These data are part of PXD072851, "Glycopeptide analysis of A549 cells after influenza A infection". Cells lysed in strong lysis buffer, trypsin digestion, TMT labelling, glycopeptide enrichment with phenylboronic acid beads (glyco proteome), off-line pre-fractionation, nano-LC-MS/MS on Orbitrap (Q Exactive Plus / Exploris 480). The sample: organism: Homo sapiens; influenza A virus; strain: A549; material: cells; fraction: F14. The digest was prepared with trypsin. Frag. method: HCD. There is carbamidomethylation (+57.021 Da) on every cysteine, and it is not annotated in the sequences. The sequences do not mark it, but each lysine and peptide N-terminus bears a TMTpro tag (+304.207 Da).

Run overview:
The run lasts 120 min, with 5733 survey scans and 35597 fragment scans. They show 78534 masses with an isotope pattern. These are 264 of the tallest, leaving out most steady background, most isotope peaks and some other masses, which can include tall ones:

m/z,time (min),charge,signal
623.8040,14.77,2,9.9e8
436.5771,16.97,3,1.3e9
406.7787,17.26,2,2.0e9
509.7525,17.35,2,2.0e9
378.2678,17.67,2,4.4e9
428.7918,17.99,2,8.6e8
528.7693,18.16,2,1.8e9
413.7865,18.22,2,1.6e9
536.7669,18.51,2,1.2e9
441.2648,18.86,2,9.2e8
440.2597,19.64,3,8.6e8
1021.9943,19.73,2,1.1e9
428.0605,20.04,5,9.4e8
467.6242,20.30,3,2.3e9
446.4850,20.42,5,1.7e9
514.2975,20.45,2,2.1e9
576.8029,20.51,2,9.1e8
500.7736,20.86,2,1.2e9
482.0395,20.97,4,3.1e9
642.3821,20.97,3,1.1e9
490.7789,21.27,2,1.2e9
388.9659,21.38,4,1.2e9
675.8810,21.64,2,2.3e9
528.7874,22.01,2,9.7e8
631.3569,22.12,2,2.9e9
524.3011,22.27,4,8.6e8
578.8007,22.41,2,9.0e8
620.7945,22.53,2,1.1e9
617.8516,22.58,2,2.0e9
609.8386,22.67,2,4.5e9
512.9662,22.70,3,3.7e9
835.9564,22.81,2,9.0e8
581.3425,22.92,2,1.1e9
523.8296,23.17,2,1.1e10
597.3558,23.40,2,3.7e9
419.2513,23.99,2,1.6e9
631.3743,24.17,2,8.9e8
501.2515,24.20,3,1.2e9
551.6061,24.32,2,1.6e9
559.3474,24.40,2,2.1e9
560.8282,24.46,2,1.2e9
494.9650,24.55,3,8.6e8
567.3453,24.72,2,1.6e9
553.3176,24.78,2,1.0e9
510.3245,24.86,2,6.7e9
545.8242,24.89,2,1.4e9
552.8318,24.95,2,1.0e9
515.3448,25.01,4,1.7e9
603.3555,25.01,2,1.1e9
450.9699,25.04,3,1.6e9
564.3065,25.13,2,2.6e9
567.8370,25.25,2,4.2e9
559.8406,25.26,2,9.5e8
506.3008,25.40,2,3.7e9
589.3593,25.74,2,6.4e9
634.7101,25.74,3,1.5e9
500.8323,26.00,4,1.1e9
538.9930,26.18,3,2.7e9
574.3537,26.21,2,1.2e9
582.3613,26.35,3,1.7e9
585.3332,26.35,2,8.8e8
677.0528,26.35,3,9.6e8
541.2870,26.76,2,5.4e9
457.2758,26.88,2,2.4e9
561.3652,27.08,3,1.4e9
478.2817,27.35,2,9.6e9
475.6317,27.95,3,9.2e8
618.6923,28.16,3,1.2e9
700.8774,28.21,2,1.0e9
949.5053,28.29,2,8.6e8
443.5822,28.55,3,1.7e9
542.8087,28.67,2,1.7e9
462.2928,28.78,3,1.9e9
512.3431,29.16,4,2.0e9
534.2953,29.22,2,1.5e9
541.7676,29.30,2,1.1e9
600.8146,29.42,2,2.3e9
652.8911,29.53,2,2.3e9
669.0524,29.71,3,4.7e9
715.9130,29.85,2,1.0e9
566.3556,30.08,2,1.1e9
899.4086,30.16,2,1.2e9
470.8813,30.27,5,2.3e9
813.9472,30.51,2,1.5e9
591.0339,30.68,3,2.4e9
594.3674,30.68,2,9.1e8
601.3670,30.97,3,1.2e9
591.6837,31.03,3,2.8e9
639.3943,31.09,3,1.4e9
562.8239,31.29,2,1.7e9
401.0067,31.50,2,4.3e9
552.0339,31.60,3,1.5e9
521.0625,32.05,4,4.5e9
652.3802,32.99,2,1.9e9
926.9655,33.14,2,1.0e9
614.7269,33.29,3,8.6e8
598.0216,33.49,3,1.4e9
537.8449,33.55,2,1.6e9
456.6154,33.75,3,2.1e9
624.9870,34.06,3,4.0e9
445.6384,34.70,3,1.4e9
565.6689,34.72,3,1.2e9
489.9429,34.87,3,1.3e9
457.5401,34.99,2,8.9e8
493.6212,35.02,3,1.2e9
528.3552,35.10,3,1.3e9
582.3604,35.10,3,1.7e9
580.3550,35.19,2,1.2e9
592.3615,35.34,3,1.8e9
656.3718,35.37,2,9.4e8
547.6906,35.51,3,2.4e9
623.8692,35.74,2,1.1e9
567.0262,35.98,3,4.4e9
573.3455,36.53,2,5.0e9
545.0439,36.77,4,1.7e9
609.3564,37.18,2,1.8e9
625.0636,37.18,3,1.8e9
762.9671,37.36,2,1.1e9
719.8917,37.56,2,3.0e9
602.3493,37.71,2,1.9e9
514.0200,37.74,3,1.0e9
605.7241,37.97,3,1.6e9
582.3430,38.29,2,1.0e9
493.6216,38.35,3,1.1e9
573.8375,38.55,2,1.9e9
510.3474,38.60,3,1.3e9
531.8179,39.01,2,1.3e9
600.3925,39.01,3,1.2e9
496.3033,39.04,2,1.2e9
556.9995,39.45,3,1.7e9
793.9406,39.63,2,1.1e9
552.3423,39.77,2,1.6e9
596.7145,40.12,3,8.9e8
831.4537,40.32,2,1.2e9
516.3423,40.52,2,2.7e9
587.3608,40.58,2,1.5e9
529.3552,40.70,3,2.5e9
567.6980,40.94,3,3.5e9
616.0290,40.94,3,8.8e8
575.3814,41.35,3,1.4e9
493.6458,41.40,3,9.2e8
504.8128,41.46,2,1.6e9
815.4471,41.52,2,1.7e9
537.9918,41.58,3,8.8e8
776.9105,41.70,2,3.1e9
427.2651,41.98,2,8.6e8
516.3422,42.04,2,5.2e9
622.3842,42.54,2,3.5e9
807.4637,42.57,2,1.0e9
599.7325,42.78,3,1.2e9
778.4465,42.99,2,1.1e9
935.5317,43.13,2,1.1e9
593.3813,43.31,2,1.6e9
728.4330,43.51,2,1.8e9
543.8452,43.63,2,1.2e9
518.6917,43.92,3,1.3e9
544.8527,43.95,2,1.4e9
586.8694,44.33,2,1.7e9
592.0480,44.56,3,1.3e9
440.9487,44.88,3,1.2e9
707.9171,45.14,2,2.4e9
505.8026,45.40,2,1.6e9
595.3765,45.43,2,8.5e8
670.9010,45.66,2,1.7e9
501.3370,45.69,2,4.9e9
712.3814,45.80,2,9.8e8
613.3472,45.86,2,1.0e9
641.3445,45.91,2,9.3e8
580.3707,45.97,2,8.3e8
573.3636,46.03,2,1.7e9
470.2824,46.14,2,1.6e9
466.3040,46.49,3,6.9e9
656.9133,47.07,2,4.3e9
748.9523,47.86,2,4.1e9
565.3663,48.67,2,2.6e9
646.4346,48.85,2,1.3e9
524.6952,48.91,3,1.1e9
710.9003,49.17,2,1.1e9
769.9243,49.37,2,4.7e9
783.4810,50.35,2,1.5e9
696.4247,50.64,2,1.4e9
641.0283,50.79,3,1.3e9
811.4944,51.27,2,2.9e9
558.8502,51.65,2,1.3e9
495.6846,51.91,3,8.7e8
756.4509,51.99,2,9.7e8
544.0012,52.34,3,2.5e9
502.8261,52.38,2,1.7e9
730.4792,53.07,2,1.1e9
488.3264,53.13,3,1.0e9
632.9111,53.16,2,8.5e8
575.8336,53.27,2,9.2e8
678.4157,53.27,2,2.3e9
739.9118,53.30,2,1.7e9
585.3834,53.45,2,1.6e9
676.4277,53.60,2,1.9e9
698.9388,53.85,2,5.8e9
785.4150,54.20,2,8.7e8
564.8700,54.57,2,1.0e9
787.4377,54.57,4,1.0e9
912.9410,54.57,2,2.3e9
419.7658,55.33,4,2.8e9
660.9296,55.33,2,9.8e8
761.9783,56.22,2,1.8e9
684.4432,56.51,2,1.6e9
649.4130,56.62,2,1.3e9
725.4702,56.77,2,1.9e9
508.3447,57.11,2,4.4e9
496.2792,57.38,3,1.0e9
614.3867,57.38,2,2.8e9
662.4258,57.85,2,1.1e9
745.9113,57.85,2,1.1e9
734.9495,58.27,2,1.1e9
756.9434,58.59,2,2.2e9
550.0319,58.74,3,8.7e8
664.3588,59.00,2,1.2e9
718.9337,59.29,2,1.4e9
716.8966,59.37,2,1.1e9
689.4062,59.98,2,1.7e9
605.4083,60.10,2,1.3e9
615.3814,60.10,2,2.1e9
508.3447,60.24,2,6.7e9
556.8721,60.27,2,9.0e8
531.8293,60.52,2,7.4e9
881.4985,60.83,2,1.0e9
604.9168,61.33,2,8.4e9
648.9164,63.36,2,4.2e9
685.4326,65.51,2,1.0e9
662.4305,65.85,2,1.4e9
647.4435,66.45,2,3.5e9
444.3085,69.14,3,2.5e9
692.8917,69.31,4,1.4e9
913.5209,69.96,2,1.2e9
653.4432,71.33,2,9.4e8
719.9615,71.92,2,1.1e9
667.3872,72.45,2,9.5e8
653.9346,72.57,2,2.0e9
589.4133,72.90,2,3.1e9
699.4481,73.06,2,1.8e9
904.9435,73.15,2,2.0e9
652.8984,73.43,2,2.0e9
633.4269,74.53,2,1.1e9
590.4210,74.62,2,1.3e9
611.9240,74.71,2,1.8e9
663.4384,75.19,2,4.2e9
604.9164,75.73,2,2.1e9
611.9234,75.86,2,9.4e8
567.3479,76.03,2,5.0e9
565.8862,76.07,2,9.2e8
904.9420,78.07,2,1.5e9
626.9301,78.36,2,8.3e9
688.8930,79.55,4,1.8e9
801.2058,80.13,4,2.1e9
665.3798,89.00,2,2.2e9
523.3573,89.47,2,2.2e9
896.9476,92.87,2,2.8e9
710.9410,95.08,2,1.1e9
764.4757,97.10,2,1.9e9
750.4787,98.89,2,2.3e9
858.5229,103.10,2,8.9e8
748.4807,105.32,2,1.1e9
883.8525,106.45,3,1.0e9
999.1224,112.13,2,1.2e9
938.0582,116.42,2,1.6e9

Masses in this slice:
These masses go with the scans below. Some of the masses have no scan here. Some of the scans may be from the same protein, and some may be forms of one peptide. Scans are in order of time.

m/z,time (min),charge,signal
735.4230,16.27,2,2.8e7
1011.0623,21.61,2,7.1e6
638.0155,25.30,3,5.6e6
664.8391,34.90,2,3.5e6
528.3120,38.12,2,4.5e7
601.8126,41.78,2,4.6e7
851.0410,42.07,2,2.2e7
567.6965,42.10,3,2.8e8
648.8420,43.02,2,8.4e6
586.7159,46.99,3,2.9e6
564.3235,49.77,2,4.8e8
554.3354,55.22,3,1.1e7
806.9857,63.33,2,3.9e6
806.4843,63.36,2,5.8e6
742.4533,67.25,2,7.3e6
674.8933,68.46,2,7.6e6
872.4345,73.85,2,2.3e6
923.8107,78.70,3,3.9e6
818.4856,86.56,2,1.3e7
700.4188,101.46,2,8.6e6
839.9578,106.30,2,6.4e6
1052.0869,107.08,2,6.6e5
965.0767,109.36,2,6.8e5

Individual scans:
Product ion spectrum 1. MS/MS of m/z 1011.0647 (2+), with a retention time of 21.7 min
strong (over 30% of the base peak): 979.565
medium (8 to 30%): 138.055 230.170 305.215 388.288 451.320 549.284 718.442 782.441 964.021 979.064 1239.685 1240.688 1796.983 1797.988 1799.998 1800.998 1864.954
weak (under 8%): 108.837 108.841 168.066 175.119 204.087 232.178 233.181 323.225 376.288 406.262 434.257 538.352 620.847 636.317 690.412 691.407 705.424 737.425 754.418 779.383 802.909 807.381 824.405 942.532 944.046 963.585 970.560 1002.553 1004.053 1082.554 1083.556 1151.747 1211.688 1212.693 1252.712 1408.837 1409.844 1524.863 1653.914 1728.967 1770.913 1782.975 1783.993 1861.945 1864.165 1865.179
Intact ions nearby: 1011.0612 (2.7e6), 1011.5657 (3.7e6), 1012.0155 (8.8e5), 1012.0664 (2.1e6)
Peaks accounted for: {"451.32": "y1 +K", "538.35": "y2 +S", "782.44": "y4 +PM(+15.99)", "434.26": "b1 +E", "549.28": "b2 +D", "636.32": "b3 +S", "807.38": "b5 +GN", "1239.69": "b6 +K", "718.44": "y4-CH4SO", "1408.84": "y8-CH4SO", "406.26": "a1", "779.38": "a5", "1211.69": "a6", "979.06": "precursor-CH4SO(2+)", "1002.55": "precursor-NH3(2+)", "305.22": "cleaved tag", "1212.69": "a6 13C", "1240.69": "b6 13C"}
Top hit: EDSGNKPM(+15.99)SK
Est. probability: 0.90

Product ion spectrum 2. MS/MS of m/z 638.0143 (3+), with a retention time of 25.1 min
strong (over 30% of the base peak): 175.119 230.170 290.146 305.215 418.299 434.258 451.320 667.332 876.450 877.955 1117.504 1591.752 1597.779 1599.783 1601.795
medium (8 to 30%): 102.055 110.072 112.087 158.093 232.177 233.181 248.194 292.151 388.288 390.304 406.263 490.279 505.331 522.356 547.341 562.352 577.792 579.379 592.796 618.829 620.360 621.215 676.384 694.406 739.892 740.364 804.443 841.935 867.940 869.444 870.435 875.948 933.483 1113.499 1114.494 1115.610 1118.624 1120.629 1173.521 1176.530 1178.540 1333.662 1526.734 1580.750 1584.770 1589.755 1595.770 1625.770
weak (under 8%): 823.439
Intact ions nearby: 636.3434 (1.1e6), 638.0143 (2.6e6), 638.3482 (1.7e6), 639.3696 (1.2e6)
Peaks accounted for: {"451.32": "y1 +K", "579.38": "y2 +Q", "694.41": "y3 +D", "490.28": "y5(2+) +RE", "618.83": "y7(2+) +QE", "739.89": "y9(2+) +LE", "434.26": "b1 +E", "547.34": "b2 +L", "676.38": "b3 +E", "804.44": "b4 +Q", "933.48": "b5 +E", "1333.66": "b8 +RED", "667.33": "b8(2+)", "562.35": "y2-NH3", "406.26": "a1", "102.06": "immonium E", "112.09": "immonium R-NH3", "305.22": "cleaved tag"}
Top hit: ELEQEREDQK
Est. probability: 0.99

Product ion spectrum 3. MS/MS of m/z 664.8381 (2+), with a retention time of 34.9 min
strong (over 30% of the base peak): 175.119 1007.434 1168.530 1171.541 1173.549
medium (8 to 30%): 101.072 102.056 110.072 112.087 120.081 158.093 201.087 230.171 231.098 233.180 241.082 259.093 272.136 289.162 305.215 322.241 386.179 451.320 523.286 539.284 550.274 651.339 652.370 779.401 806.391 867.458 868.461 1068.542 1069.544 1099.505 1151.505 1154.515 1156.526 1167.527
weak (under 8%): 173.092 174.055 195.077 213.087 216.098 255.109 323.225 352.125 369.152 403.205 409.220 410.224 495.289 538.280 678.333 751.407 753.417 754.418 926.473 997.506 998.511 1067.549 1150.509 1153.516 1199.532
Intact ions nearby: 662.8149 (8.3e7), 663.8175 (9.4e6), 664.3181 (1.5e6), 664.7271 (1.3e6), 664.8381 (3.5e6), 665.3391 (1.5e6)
Peaks accounted for: {"175.12": "y1 +R", "289.16": "y2 +N", "403.21": "y3 +N", "550.27": "y4 +F", "678.33": "y5 +Q", "806.39": "y6 +Q", "523.29": "b1 +W(+31.99)", "651.34": "b2 +Q", "779.40": "b3 +Q", "926.47": "b4 +F", "158.09": "y1-NH3", "272.14": "y2-NH3", "386.18": "y3-NH3", "495.29": "a1", "751.41": "a3", "101.07": "immonium Q", "112.09": "immonium R-NH3", "120.08": "immonium F", "305.22": "cleaved tag"}
Top hit: W(+31.99)QQFNNR
Est. probability: 0.90

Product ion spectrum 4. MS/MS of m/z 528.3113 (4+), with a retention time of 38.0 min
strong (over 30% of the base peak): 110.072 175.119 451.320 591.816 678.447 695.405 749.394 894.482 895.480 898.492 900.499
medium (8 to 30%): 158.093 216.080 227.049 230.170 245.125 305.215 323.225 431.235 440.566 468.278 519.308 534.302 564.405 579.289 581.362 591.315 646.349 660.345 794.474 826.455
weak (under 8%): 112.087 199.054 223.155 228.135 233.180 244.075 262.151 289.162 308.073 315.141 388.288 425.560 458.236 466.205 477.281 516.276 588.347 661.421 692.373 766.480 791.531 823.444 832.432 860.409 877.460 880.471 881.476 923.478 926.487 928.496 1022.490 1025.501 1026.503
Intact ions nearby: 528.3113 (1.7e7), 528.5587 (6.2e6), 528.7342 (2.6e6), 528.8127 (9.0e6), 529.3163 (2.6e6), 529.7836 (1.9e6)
Peaks accounted for: no assignments
Top hit: unassigned

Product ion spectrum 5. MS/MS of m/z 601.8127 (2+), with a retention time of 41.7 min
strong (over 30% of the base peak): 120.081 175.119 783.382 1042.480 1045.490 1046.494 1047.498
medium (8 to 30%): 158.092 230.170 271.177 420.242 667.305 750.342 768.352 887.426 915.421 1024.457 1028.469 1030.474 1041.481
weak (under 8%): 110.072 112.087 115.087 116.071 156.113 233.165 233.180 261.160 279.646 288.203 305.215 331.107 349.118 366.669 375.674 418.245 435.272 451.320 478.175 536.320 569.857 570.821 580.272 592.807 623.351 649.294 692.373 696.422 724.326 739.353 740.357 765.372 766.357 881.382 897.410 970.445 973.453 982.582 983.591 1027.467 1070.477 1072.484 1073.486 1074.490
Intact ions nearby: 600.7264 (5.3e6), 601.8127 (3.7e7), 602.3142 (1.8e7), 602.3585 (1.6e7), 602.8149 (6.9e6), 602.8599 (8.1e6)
Peaks accounted for: {"175.12": "y1 +R", "288.20": "y2 +L", "435.27": "y3 +F", "536.32": "y4 +T", "623.35": "y5 +S", "783.38": "y6 +C", "420.24": "b1 +D", "580.27": "b2 +C", "667.31": "b3 +S", "768.35": "b4 +T", "915.42": "b5 +F", "158.09": "y1-NH3", "271.18": "y2-NH3", "418.25": "y3-NH3", "765.37": "y6-H2O", "766.36": "y6-NH3", "649.29": "b3-H2O", "750.34": "b4-H2O", "897.41": "b5-H2O", "740.36": "a4", "887.43": "a5", "592.81": "precursor-H2O(2+)", "233.17": "int. FL-CO", "261.16": "int. FL", "331.11": "int. CST-H2O", "349.12": "int. CST", "112.09": "immonium R-NH3", "120.08": "immonium F", "305.22": "cleaved tag"}
Top hit: DCSTFLR
Est. probability: 0.99

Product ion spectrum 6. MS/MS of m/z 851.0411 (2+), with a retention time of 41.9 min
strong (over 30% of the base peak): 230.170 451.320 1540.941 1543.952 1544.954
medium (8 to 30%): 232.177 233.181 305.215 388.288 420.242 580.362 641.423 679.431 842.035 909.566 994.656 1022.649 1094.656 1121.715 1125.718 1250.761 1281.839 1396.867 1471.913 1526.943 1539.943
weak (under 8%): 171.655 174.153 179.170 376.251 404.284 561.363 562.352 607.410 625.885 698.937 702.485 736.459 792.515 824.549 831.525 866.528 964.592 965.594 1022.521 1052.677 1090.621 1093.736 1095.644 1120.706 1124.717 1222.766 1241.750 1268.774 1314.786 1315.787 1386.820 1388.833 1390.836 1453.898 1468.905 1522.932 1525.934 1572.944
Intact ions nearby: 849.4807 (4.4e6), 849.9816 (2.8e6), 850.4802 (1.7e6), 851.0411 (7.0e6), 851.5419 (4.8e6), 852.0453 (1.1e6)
Peaks accounted for: {"451.32": "y1 +K", "580.36": "y2 +E", "679.43": "y3 +V", "792.52": "y4 +L", "1281.84": "y6 +KG", "641.42": "y6(2+)", "420.24": "b1 +D", "909.57": "b3 +KG", "1022.65": "b4 +L", "1121.72": "b5 +V", "561.36": "b5(2+)", "1250.76": "b6 +E", "625.89": "b6(2+)", "562.35": "y2-H2O", "831.53": "y5-H2O", "824.55": "a2", "994.66": "a4", "1222.77": "a6", "842.04": "precursor-H2O(2+)", "702.49": "int. KGLV", "305.22": "cleaved tag"}
Top hit: DKGLVEK
Est. probability: 0.90

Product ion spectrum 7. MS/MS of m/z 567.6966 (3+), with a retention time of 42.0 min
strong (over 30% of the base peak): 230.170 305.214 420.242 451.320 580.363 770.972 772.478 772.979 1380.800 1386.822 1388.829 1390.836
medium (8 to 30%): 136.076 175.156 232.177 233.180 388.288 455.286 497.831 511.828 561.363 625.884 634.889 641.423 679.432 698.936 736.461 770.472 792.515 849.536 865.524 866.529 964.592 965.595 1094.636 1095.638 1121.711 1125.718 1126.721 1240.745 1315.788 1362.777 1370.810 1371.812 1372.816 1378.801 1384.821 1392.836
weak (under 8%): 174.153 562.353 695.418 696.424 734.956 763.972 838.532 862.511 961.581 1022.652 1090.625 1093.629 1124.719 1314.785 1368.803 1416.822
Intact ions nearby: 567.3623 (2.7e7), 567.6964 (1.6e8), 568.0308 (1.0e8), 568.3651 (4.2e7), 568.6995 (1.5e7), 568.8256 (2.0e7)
Same neutral mass as scan 6, at another charge and at about the same time. Shared peaks include scan 6's b5, b5(2+), b6(2+), y1, y2, y3, y4 and y6(2+).
Peaks accounted for: {"451.32": "y1 +K", "580.36": "y2 +E", "679.43": "y3 +V", "792.52": "y4 +L", "849.54": "y5 +G", "641.42": "y6(2+) +K", "420.24": "b1 +D", "455.29": "b3(2+) +KG", "1022.65": "b4 +L", "511.83": "b4(2+)", "1121.71": "b5 +V", "561.36": "b5(2+)", "625.88": "b6(2+) +E", "562.35": "y2-H2O", "305.21": "cleaved tag"}
Top hit: DKGLVEK
Est. probability: 0.99

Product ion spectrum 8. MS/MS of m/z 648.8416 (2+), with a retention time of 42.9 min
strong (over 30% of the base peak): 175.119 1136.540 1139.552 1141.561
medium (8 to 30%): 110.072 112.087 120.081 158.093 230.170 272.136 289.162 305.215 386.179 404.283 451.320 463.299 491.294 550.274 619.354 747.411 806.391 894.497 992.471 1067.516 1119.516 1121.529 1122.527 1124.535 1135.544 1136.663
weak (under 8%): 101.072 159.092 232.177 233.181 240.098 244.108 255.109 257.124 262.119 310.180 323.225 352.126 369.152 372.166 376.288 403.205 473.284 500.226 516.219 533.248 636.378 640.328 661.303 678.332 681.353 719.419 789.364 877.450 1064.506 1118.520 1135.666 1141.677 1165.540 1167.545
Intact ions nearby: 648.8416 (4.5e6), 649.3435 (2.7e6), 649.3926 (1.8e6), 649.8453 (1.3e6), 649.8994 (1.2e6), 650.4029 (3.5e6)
Compared with scan 3, this peptide measures about 31.99 Da lighter. Recurring here: scan 3's y1, y2, y3, y4, y5 and y6. Moved by the same mass: that scan's b1 to 491.29, b2 to 619.35, b3 to 747.41.
Peaks accounted for: {"175.12": "y1 +R", "289.16": "y2 +N", "403.21": "y3 +N", "550.27": "y4 +F", "678.33": "y5 +Q", "806.39": "y6 +Q", "491.29": "b1 +W", "619.35": "b2 +Q", "747.41": "b3 +Q", "158.09": "y1-NH3", "272.14": "y2-NH3", "386.18": "y3-NH3", "533.25": "y4-NH3", "661.30": "y5-NH3", "789.36": "y6-NH3", "877.45": "b4-NH3", "463.30": "a1", "719.42": "a3", "640.33": "precursor-NH3(2+)", "101.07": "immonium Q", "112.09": "immonium R-NH3", "120.08": "immonium F", "159.09": "immonium W", "305.22": "cleaved tag"}
Top hit: WQQFNNR
Est. probability: 0.99

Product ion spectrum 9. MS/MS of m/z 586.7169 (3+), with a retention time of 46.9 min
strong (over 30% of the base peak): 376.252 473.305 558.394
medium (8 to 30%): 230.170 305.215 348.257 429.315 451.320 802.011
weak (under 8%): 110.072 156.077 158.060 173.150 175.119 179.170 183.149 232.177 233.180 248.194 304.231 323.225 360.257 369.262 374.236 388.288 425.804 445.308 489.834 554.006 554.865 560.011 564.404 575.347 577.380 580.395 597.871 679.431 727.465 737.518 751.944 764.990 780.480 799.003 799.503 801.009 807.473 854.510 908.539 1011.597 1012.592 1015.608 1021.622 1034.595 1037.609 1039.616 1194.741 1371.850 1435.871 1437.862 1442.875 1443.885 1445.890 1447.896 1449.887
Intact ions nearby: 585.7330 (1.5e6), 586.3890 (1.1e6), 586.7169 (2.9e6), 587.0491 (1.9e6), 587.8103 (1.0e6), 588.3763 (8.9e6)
Peaks accounted for: {"451.32": "y1 +K", "564.40": "y2 +I", "679.43": "y3 +D", "780.48": "y4 +T", "908.54": "y5 +Q", "1021.62": "y6 +L", "737.52": "b1 +K", "369.26": "b1(2+)", "425.80": "b2(2+) +L", "489.83": "b3(2+) +Q", "1194.74": "b5 +TD", "597.87": "b5(2+)", "305.22": "cleaved tag"}
Top hit: KLQTDIK
Est. probability: 0.90

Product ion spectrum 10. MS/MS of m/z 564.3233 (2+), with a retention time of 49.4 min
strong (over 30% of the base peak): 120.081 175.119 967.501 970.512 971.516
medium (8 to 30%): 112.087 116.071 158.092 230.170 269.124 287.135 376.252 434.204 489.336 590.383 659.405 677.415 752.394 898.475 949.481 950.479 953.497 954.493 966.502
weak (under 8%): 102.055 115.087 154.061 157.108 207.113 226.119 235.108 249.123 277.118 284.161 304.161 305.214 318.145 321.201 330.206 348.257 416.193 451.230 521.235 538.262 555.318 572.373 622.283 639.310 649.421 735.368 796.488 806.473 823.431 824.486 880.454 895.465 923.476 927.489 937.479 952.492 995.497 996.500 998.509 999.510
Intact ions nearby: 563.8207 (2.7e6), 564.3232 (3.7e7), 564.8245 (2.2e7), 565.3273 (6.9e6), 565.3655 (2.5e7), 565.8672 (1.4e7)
Peaks accounted for: {"175.12": "y1 +R", "304.16": "y2 +E", "451.23": "y3 +F", "538.26": "y4 +S", "639.31": "y5 +T", "752.39": "y6 +L", "376.25": "b1 +A", "489.34": "b2 +L", "590.38": "b3 +T", "677.42": "b4 +S", "824.49": "b5 +F", "157.11": "y1-H2O", "158.09": "y1-NH3", "287.14": "y2-NH3", "434.20": "y3-NH3", "521.24": "y4-NH3", "622.28": "y5-NH3", "735.37": "y6-NH3", "572.37": "b3-H2O", "659.41": "b4-H2O", "806.47": "b5-H2O", "348.26": "a1", "649.42": "a4", "796.49": "a5", "555.32": "precursor-H2O(2+)", "207.11": "int. SF-CO", "235.11": "int. SF", "249.12": "int. FE-CO", "277.12": "int. FE", "102.06": "immonium E", "112.09": "immonium R-NH3", "120.08": "immonium F", "305.21": "cleaved tag"}
Top hit: ALTSFER
Est. probability: 0.99

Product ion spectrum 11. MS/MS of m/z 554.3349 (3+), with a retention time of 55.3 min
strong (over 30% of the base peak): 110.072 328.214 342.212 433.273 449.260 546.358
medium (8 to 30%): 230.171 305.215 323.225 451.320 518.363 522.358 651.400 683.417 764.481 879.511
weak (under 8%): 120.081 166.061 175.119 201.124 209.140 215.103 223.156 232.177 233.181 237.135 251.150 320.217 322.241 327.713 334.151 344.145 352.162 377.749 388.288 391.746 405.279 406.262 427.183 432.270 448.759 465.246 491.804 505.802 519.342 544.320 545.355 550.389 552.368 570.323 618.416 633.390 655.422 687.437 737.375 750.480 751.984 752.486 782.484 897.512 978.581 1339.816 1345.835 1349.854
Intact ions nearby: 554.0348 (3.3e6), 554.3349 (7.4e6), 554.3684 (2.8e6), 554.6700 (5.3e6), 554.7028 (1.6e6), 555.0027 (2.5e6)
Peaks accounted for: {"451.32": "y1 +K", "522.36": "y2 +A", "651.40": "y3 +E", "764.48": "y4 +I", "879.51": "y5 +D", "978.58": "y6 +V", "433.27": "b1 +Q", "546.36": "b2 +I", "683.42": "b3 +H", "342.21": "b3(2+)", "782.48": "b4 +V", "391.75": "b4(2+)", "897.51": "b5 +D", "449.26": "b5(2+)", "505.80": "b6(2+) +I", "570.32": "b7(2+) +E", "633.39": "y3-H2O", "405.28": "a1", "518.36": "a2", "655.42": "a3", "209.14": "int. HV-CO", "215.10": "int. VD", "223.16": "int. IH-CO", "237.14": "int. HV", "251.15": "int. IH", "352.16": "int. HVD", "465.25": "int. IHVD", "110.07": "immonium H", "305.22": "cleaved tag"}
Top hit: QIHVDIEAK
Est. probability: 0.99

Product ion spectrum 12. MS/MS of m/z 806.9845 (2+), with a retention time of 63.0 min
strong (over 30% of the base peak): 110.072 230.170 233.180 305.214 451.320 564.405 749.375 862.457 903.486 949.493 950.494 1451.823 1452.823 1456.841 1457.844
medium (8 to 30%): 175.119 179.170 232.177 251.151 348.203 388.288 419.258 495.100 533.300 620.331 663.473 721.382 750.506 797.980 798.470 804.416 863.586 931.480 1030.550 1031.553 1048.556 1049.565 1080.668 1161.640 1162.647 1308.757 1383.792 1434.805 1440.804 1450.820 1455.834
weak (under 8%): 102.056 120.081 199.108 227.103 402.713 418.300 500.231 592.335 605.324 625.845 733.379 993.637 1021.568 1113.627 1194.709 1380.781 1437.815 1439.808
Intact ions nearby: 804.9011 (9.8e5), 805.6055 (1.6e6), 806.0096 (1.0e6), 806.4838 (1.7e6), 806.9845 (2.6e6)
Peaks accounted for: {"451.32": "y1 +K", "564.41": "y2 +L", "663.47": "y3 +V", "750.51": "y4 +S", "863.59": "y5 +L", "419.26": "b1 +N", "533.30": "b2 +N", "620.33": "b3 +S", "749.38": "b4 +E", "862.46": "b5 +L", "949.49": "b6 +S", "1048.56": "b7 +V", "1161.64": "b8 +L", "931.48": "b6-H2O", "1030.55": "b7-H2O", "592.34": "a3", "721.38": "a4", "102.06": "immonium E", "305.21": "cleaved tag", "950.49": "b6 13C", "1031.55": "b7-H2O 13C", "1049.57": "b7 13C", "1162.65": "b8 13C"}
Top hit: NNSELSVLK with an M+1 precursor
Est. probability: 0.99

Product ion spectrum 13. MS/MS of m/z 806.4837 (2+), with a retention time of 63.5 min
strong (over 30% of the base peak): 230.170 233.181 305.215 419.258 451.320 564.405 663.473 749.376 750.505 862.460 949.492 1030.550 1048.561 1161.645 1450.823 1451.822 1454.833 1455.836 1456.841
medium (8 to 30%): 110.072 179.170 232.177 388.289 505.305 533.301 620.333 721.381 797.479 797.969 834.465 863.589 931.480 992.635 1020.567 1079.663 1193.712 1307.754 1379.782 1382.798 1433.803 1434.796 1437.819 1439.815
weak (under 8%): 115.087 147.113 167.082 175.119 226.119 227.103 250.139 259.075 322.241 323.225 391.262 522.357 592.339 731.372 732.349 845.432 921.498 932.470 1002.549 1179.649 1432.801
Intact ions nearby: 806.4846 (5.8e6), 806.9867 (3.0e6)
Peaks accounted for: {"451.32": "y1 +K", "564.41": "y2 +L", "663.47": "y3 +V", "750.51": "y4 +S", "863.59": "y5 +L", "992.64": "y6 +E", "1079.66": "y7 +S", "1193.71": "y8 +N", "419.26": "b1 +N", "533.30": "b2 +N", "620.33": "b3 +S", "749.38": "b4 +E", "862.46": "b5 +L", "949.49": "b6 +S", "1048.56": "b7 +V", "1161.65": "b8 +L", "731.37": "b4-H2O", "732.35": "b4-NH3", "845.43": "b5-NH3", "931.48": "b6-H2O", "932.47": "b6-NH3", "1030.55": "b7-H2O", "391.26": "a1", "505.31": "a2", "592.34": "a3", "721.38": "a4", "834.47": "a5", "921.50": "a6", "1020.57": "a7", "797.48": "precursor-H2O(2+)", "797.97": "precursor-NH3(2+)", "305.22": "cleaved tag"}
Top hit: NNSELSVLK
Est. probability: 0.99

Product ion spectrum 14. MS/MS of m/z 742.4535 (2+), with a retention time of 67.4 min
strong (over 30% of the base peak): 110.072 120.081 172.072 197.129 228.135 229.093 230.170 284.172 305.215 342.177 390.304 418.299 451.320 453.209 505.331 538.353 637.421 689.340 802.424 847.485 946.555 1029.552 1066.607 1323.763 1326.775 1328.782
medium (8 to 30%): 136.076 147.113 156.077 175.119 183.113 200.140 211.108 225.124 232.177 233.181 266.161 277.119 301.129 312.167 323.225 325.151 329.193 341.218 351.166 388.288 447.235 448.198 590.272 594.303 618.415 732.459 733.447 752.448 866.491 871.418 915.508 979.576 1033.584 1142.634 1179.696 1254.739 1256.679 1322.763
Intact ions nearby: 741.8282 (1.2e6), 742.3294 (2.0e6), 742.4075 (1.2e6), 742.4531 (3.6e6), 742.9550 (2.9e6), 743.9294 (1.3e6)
Peaks accounted for: {"451.32": "y1 +K", "538.35": "y2 +S", "637.42": "y3 +V", "752.45": "y4 +D", "866.49": "y5 +N", "979.58": "y6 +L", "1066.61": "y7 +S", "418.30": "b1 +I", "505.33": "b2 +S", "618.42": "b3 +L", "732.46": "b4 +N", "847.49": "b5 +D", "946.56": "b6 +V", "1033.58": "b7 +S", "390.30": "a1", "733.45": "precursor-H2O(2+)", "305.22": "cleaved tag"}
Top hit: ISLNDVSK
Est. probability: 0.99

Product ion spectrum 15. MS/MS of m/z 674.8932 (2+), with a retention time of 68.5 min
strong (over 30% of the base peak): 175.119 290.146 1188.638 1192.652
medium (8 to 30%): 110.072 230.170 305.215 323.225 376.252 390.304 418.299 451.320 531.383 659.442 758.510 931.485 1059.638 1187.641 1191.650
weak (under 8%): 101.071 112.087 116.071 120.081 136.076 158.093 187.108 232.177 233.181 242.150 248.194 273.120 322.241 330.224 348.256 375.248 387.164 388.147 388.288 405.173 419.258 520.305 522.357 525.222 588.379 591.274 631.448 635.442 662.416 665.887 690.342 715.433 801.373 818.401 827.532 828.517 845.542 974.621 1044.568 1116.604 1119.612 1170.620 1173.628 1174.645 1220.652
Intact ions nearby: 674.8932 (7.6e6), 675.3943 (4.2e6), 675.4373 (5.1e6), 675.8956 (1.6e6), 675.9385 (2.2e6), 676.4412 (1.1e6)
Peaks accounted for: {"175.12": "y1 +R", "290.15": "y2 +D", "405.17": "y3 +D", "591.27": "y5 +SV", "690.34": "y6 +V", "818.40": "y7 +Q", "931.49": "y8 +L", "418.30": "b1 +L", "531.38": "b2 +L", "659.44": "b3 +Q", "758.51": "b4 +V", "845.54": "b5 +S", "1059.64": "b7 +VD", "158.09": "y1-NH3", "273.12": "y2-NH3", "387.16": "y3-H2O", "388.15": "y3-NH3", "801.37": "y7-NH3", "827.53": "b5-H2O", "828.52": "b5-NH3", "390.30": "a1", "631.45": "a3", "665.89": "precursor-H2O(2+)", "187.11": "int. VS", "242.15": "int. LQ", "101.07": "immonium Q", "112.09": "immonium R-NH3", "305.22": "cleaved tag"}
Top hit: LLQVSVDDR
Est. probability: 0.99

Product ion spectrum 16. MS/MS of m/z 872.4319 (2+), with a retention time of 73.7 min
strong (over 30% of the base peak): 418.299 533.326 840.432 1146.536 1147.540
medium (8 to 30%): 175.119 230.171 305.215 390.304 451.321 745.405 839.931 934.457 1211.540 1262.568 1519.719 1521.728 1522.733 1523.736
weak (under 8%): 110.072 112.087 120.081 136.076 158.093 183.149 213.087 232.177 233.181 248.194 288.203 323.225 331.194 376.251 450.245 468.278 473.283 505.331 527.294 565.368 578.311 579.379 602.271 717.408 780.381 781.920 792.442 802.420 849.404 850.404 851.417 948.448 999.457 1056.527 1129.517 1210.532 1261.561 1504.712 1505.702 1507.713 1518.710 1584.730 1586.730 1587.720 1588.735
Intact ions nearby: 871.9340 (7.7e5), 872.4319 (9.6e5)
Peaks accounted for: {"175.12": "y1 +R", "288.20": "y2 +I", "473.28": "y4 +AN", "780.38": "y6 +FC", "851.42": "y7 +A", "1210.53": "y10 +PDM(+15.99)", "418.30": "b1 +L", "533.33": "b2 +D", "745.41": "b4 +PD", "158.09": "y1-NH3", "934.46": "y8-CH4SO", "1146.54": "y10-CH4SO", "1261.56": "y11-CH4SO", "390.30": "a1", "505.33": "a2", "717.41": "a4", "839.93": "precursor-CH4SO(2+)", "112.09": "immonium R-NH3", "120.08": "immonium F", "305.22": "cleaved tag", "840.43": "precursor-CH4SO(2+) 13C", "1147.54": "y10-CH4SO 13C", "1211.54": "y10 13C", "1262.57": "y11-CH4SO 13C"}
Top hit: LDPDM(+15.99)AFCANIR with an M+1 precursor
Est. probability: 0.99

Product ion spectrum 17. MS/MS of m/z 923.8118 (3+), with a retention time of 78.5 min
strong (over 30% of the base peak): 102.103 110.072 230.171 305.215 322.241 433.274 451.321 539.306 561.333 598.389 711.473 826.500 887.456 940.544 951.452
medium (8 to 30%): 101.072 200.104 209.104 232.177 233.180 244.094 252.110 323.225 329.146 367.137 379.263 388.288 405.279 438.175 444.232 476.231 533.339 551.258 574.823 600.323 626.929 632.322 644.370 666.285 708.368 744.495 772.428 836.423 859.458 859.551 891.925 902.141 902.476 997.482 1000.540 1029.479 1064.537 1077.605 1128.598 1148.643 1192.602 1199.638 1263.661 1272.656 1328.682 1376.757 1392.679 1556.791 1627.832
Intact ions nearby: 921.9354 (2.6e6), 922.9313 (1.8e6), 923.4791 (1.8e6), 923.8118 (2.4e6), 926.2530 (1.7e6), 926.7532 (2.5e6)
Peaks accounted for: {"451.32": "y1 +K", "598.39": "y2 +F", "711.47": "y3 +I", "826.50": "y4 +D", "940.54": "y5 +N", "1077.61": "y6 +H", "539.31": "y6(2+)", "1148.64": "y7 +A", "574.82": "y7(2+)", "1263.66": "y8 +D", "1376.76": "y9 +I", "433.27": "b1 +Q", "561.33": "b2 +Q", "708.37": "b3 +M(+15.99)", "836.42": "b4 +Q", "951.45": "b5 +D", "1064.54": "b6 +I", "1192.60": "b7 +Q", "1392.68": "b9 +AE", "1029.48": "b15(2+)", "644.37": "b3-CH4SO", "772.43": "b4-CH4SO", "887.46": "b5-CH4SO", "1000.54": "b6-CH4SO", "1128.60": "b7-CH4SO", "1199.64": "b8-CH4SO", "1328.68": "b9-CH4SO", "1556.79": "b11-CH4SO", "1627.83": "b12-CH4SO", "405.28": "a1", "533.34": "a2", "902.14": "precursor-CH4SO(3+)", "200.10": "int. QA", "209.10": "int. AH", "244.09": "int. QD", "252.11": "int. HN", "329.15": "int. QAE", "367.14": "int. HND", "438.18": "int. DAHN", "101.07": "immonium Q", "110.07": "immonium H", "305.22": "cleaved tag", "902.48": "precursor-CH4SO(3+) 13C"}
Top hit: QQM(+15.99)QDIQAEIDAHNDIFK with an M+1 precursor
Est. probability: 0.99

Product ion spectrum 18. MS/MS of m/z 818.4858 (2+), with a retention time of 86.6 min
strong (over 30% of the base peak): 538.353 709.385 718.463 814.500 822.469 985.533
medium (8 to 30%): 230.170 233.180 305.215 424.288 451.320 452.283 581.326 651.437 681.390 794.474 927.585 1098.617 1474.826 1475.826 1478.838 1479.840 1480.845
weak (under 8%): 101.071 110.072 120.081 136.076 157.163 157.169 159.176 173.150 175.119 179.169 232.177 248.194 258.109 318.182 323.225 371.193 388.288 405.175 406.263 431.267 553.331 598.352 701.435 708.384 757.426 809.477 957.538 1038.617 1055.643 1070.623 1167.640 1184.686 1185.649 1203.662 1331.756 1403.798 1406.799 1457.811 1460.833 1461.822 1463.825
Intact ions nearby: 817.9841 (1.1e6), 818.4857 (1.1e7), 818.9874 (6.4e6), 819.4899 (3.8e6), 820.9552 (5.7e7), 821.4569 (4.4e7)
Peaks accounted for: {"451.32": "y1 +K", "538.35": "y2 +S", "651.44": "y3 +L", "814.50": "y4 +Y", "927.59": "y5 +I", "1055.64": "y6 +Q", "1184.69": "y7 +E", "452.28": "b1 +F", "581.33": "b2 +E", "709.39": "b3 +Q", "822.47": "b4 +I", "985.53": "b5 +Y", "1098.62": "b6 +L", "1185.65": "b7 +S", "1038.62": "y6-NH3", "1167.64": "b7-H2O", "424.29": "a1", "553.33": "a2", "681.39": "a3", "794.47": "a4", "957.54": "a5", "1070.62": "a6", "809.48": "precursor-H2O(2+)", "258.11": "int. EQ", "371.19": "int. EQI", "101.07": "immonium Q", "120.08": "immonium F", "136.08": "immonium Y", "305.22": "cleaved tag"}
Top hit: FEQIYLSK
Est. probability: 0.99

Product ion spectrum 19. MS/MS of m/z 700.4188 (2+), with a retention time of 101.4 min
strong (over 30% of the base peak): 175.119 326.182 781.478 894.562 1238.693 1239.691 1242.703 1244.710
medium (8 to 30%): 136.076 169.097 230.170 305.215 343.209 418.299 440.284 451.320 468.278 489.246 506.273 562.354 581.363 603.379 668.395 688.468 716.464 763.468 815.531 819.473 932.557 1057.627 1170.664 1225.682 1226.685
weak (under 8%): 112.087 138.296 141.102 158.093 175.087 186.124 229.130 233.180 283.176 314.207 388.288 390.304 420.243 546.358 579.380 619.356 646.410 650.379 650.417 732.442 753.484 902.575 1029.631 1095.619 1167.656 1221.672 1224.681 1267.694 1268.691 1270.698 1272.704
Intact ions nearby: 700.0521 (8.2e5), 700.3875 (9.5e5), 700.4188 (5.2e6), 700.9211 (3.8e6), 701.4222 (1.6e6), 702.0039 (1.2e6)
Peaks accounted for: {"175.12": "y1 +R", "343.21": "y3 +PA", "506.27": "y4 +Y", "619.36": "y5 +L", "732.44": "y6 +L", "819.47": "y7 +S", "932.56": "y8 +L", "468.28": "b1 +Y", "581.36": "b2 +L", "668.40": "b3 +S", "781.48": "b4 +L", "894.56": "b5 +L", "1057.63": "b6 +Y", "158.09": "y1-NH3", "229.13": "y2-NH3", "326.18": "y3-NH3", "489.25": "y4-NH3", "650.38": "b3-H2O", "763.47": "b4-H2O", "440.28": "a1", "753.48": "a4", "1029.63": "a6", "314.21": "int. LSL", "112.09": "immonium R-NH3", "136.08": "immonium Y", "305.22": "cleaved tag"}
Top hit: YLSLLYPAR
Est. probability: 0.99

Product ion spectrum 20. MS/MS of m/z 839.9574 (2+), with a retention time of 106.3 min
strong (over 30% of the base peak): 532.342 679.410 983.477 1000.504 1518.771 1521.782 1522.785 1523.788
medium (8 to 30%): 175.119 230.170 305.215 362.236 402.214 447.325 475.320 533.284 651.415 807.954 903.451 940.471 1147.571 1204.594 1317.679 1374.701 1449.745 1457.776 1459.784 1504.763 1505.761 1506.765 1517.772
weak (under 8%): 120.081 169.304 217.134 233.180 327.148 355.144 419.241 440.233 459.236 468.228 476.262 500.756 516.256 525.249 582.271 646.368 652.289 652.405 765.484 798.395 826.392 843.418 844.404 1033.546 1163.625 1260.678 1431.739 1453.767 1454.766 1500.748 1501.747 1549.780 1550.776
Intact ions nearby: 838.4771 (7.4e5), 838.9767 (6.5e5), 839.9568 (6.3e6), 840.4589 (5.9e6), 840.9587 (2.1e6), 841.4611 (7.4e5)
Peaks accounted for: {"175.12": "y1 +R", "419.24": "y3 +PF", "476.26": "y4 +G", "533.28": "y5 +G", "646.37": "y6 +L", "903.45": "y8 +PC", "1000.50": "y9 +P", "500.76": "y9(2+)", "1147.57": "y10 +F", "1204.59": "y11 +G", "1317.68": "y12 +L", "362.24": "b1 +G", "475.32": "b2 +L", "532.34": "b3 +G", "679.41": "b4 +F", "1033.55": "b7 +PPC", "1260.68": "b10 +LGG", "402.21": "y3-NH3", "459.24": "y4-NH3", "516.26": "y5-NH3", "983.48": "y9-NH3", "447.33": "a2", "651.42": "a4", "355.14": "int. PPC", "468.23": "int. PPCL", "525.25": "int. PPCLG", "582.27": "int. PPCLGG", "120.08": "immonium F", "305.22": "cleaved tag"}
Top hit: GLGFPPCLGGPFR
Est. probability: 0.99

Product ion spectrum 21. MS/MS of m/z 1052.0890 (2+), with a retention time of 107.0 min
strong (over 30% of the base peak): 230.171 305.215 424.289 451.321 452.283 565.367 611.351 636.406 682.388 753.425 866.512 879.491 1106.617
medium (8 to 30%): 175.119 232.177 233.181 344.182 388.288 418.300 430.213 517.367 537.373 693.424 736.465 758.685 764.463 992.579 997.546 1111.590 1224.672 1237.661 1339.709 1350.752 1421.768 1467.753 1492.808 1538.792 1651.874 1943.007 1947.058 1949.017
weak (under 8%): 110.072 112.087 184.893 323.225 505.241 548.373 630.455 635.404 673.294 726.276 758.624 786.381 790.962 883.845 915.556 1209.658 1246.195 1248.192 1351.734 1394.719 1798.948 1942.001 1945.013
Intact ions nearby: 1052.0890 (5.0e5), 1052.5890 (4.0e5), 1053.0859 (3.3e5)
Peaks accounted for: {"451.32": "y1 +K", "611.35": "y2 +C", "682.39": "y3 +A", "753.43": "y4 +A", "866.51": "y5 +L", "997.55": "y6 +M", "1111.59": "y7 +N", "1224.67": "y8 +I", "1339.71": "y9 +D", "1467.75": "y11 +GA", "1538.79": "y12 +A", "1651.87": "y13 +I", "452.28": "b1 +F", "565.37": "b2 +I", "636.41": "b3 +A", "693.42": "b4 +G", "764.46": "b5 +A", "879.49": "b6 +D", "992.58": "b7 +I", "1106.62": "b8 +N", "1237.66": "b9 +M", "1350.75": "b10 +L", "1421.77": "b11 +A", "1492.81": "b12 +A", "424.29": "a1", "537.37": "a2", "736.47": "a5", "1209.66": "a9", "430.21": "int. NMLA", "305.22": "cleaved tag"}
Top hit: FIAGADINMLAACK
Est. probability: 0.99

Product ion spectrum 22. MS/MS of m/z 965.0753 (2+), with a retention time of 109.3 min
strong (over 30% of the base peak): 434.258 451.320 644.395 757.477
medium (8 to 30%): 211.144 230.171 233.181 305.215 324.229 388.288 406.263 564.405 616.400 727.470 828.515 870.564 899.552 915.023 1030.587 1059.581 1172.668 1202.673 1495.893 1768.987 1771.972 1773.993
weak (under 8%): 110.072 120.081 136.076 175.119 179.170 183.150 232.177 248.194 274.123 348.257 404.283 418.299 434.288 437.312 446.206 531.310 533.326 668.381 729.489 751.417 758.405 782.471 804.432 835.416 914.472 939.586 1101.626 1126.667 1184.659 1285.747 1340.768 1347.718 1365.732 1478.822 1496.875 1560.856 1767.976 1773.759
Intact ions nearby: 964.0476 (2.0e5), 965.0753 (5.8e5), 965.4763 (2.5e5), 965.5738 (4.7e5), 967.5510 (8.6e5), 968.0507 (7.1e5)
Peaks accounted for: {"451.32": "y1 +K", "564.41": "y2 +L", "727.47": "y3 +Y", "828.52": "y4 +T", "899.55": "y5 +A", "1059.58": "y6 +C", "1172.67": "y7 +L", "1285.75": "y8 +L", "1495.89": "y10 +PL", "434.26": "b1 +E", "531.31": "b2 +P", "644.40": "b3 +L", "757.48": "b4 +L", "870.56": "b5 +L", "1030.59": "b6 +C", "1101.63": "b7 +A", "1202.67": "b8 +T", "1365.73": "b9 +Y", "1478.82": "b10 +L", "434.29": "y1-NH3", "1184.66": "b8-H2O", "1347.72": "b9-H2O", "406.26": "a1", "616.40": "a3", "183.15": "int. PL-CO", "211.14": "int. PL", "274.12": "int. LC", "324.23": "int. PLL", "437.31": "int. PLLL", "446.21": "int. LCAT", "668.38": "int. PLLLCA", "136.08": "immonium Y", "305.22": "cleaved tag"}
Top hit: EPLLLCATYLK
Est. probability: 0.99

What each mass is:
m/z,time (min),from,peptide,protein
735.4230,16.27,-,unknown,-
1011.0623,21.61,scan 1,EDSGNKPM(+15.99)SK,SMNDC1
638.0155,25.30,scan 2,ELEQEREDQK,SMNDC1
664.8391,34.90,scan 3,W(+31.99)QQFNNR,SMNDC1
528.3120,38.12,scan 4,unknown,-
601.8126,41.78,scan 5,DCSTFLR,POLR2B
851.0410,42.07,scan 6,DKGLVEK,HADHA
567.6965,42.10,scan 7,DKGLVEK,HADHA
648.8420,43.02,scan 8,WQQFNNR,SMNDC1
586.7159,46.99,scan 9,KLQTDIK,PARP4
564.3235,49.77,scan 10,ALTSFER,HADHA
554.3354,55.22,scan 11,QIHVDIEAK,UTRN
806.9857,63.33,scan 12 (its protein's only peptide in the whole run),NNSELSVLK with an M+1 precursor,EPS8 (rests on one peptide)
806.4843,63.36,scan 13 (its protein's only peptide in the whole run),NNSELSVLK,EPS8 (rests on one peptide)
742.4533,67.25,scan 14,ISLNDVSK,PARP4
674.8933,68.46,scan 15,LLQVSVDDR,UTRN
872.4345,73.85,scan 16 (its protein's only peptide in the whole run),LDPDM(+15.99)AFCANIR with an M+1 precursor,PLOD1 (rests on one peptide)
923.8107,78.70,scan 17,QQM(+15.99)QDIQAEIDAHNDIFK with an M+1 precursor,UTRN
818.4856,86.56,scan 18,FEQIYLSK,POLR2B
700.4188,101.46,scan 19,YLSLLYPAR,PARP4
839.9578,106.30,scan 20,GLGFPPCLGGPFR,HADHA
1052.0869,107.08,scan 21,FIAGADINMLAACK,HADHA
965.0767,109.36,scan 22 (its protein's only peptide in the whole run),EPLLLCATYLK,IFT122 (rests on one peptide)

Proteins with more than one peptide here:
- Scans 1, 2, 3 and 8: 3 peptides of Survival of motor neuron-related-splicing factor 30 (SMNDC1, O75940). These scans cover residues 133-142, 166-175 and 178-184 of its 238 residues.
- Scans 5 and 18: 2 peptides of DNA-directed RNA polymerase II subunit RPB2 (POLR2B, P30876). These scans cover residues 88-95 and 891-897 of its 1174 residues.
- Scans 6, 7, 10, 20 and 21: 4 peptides of Trifunctional enzyme subunit alpha, mitochondrial (HADHA, P40939). These scans cover residues 98-111, 261-267, 416-422 and 707-719 of its 763 residues.
- Scans 9, 14 and 19: 3 peptides of Protein mono-ADP-ribosyltransferase PARP4 (PARP4, Q9UKK3). These scans cover residues 25-31, 289-296 and 959-967 of its 1724 residues.
- Scans 11, 15 and 17: 3 peptides of Utrophin (UTRN, P46939). These scans cover residues 681-689, 2490-2507 and 2783-2791 of its 3433 residues.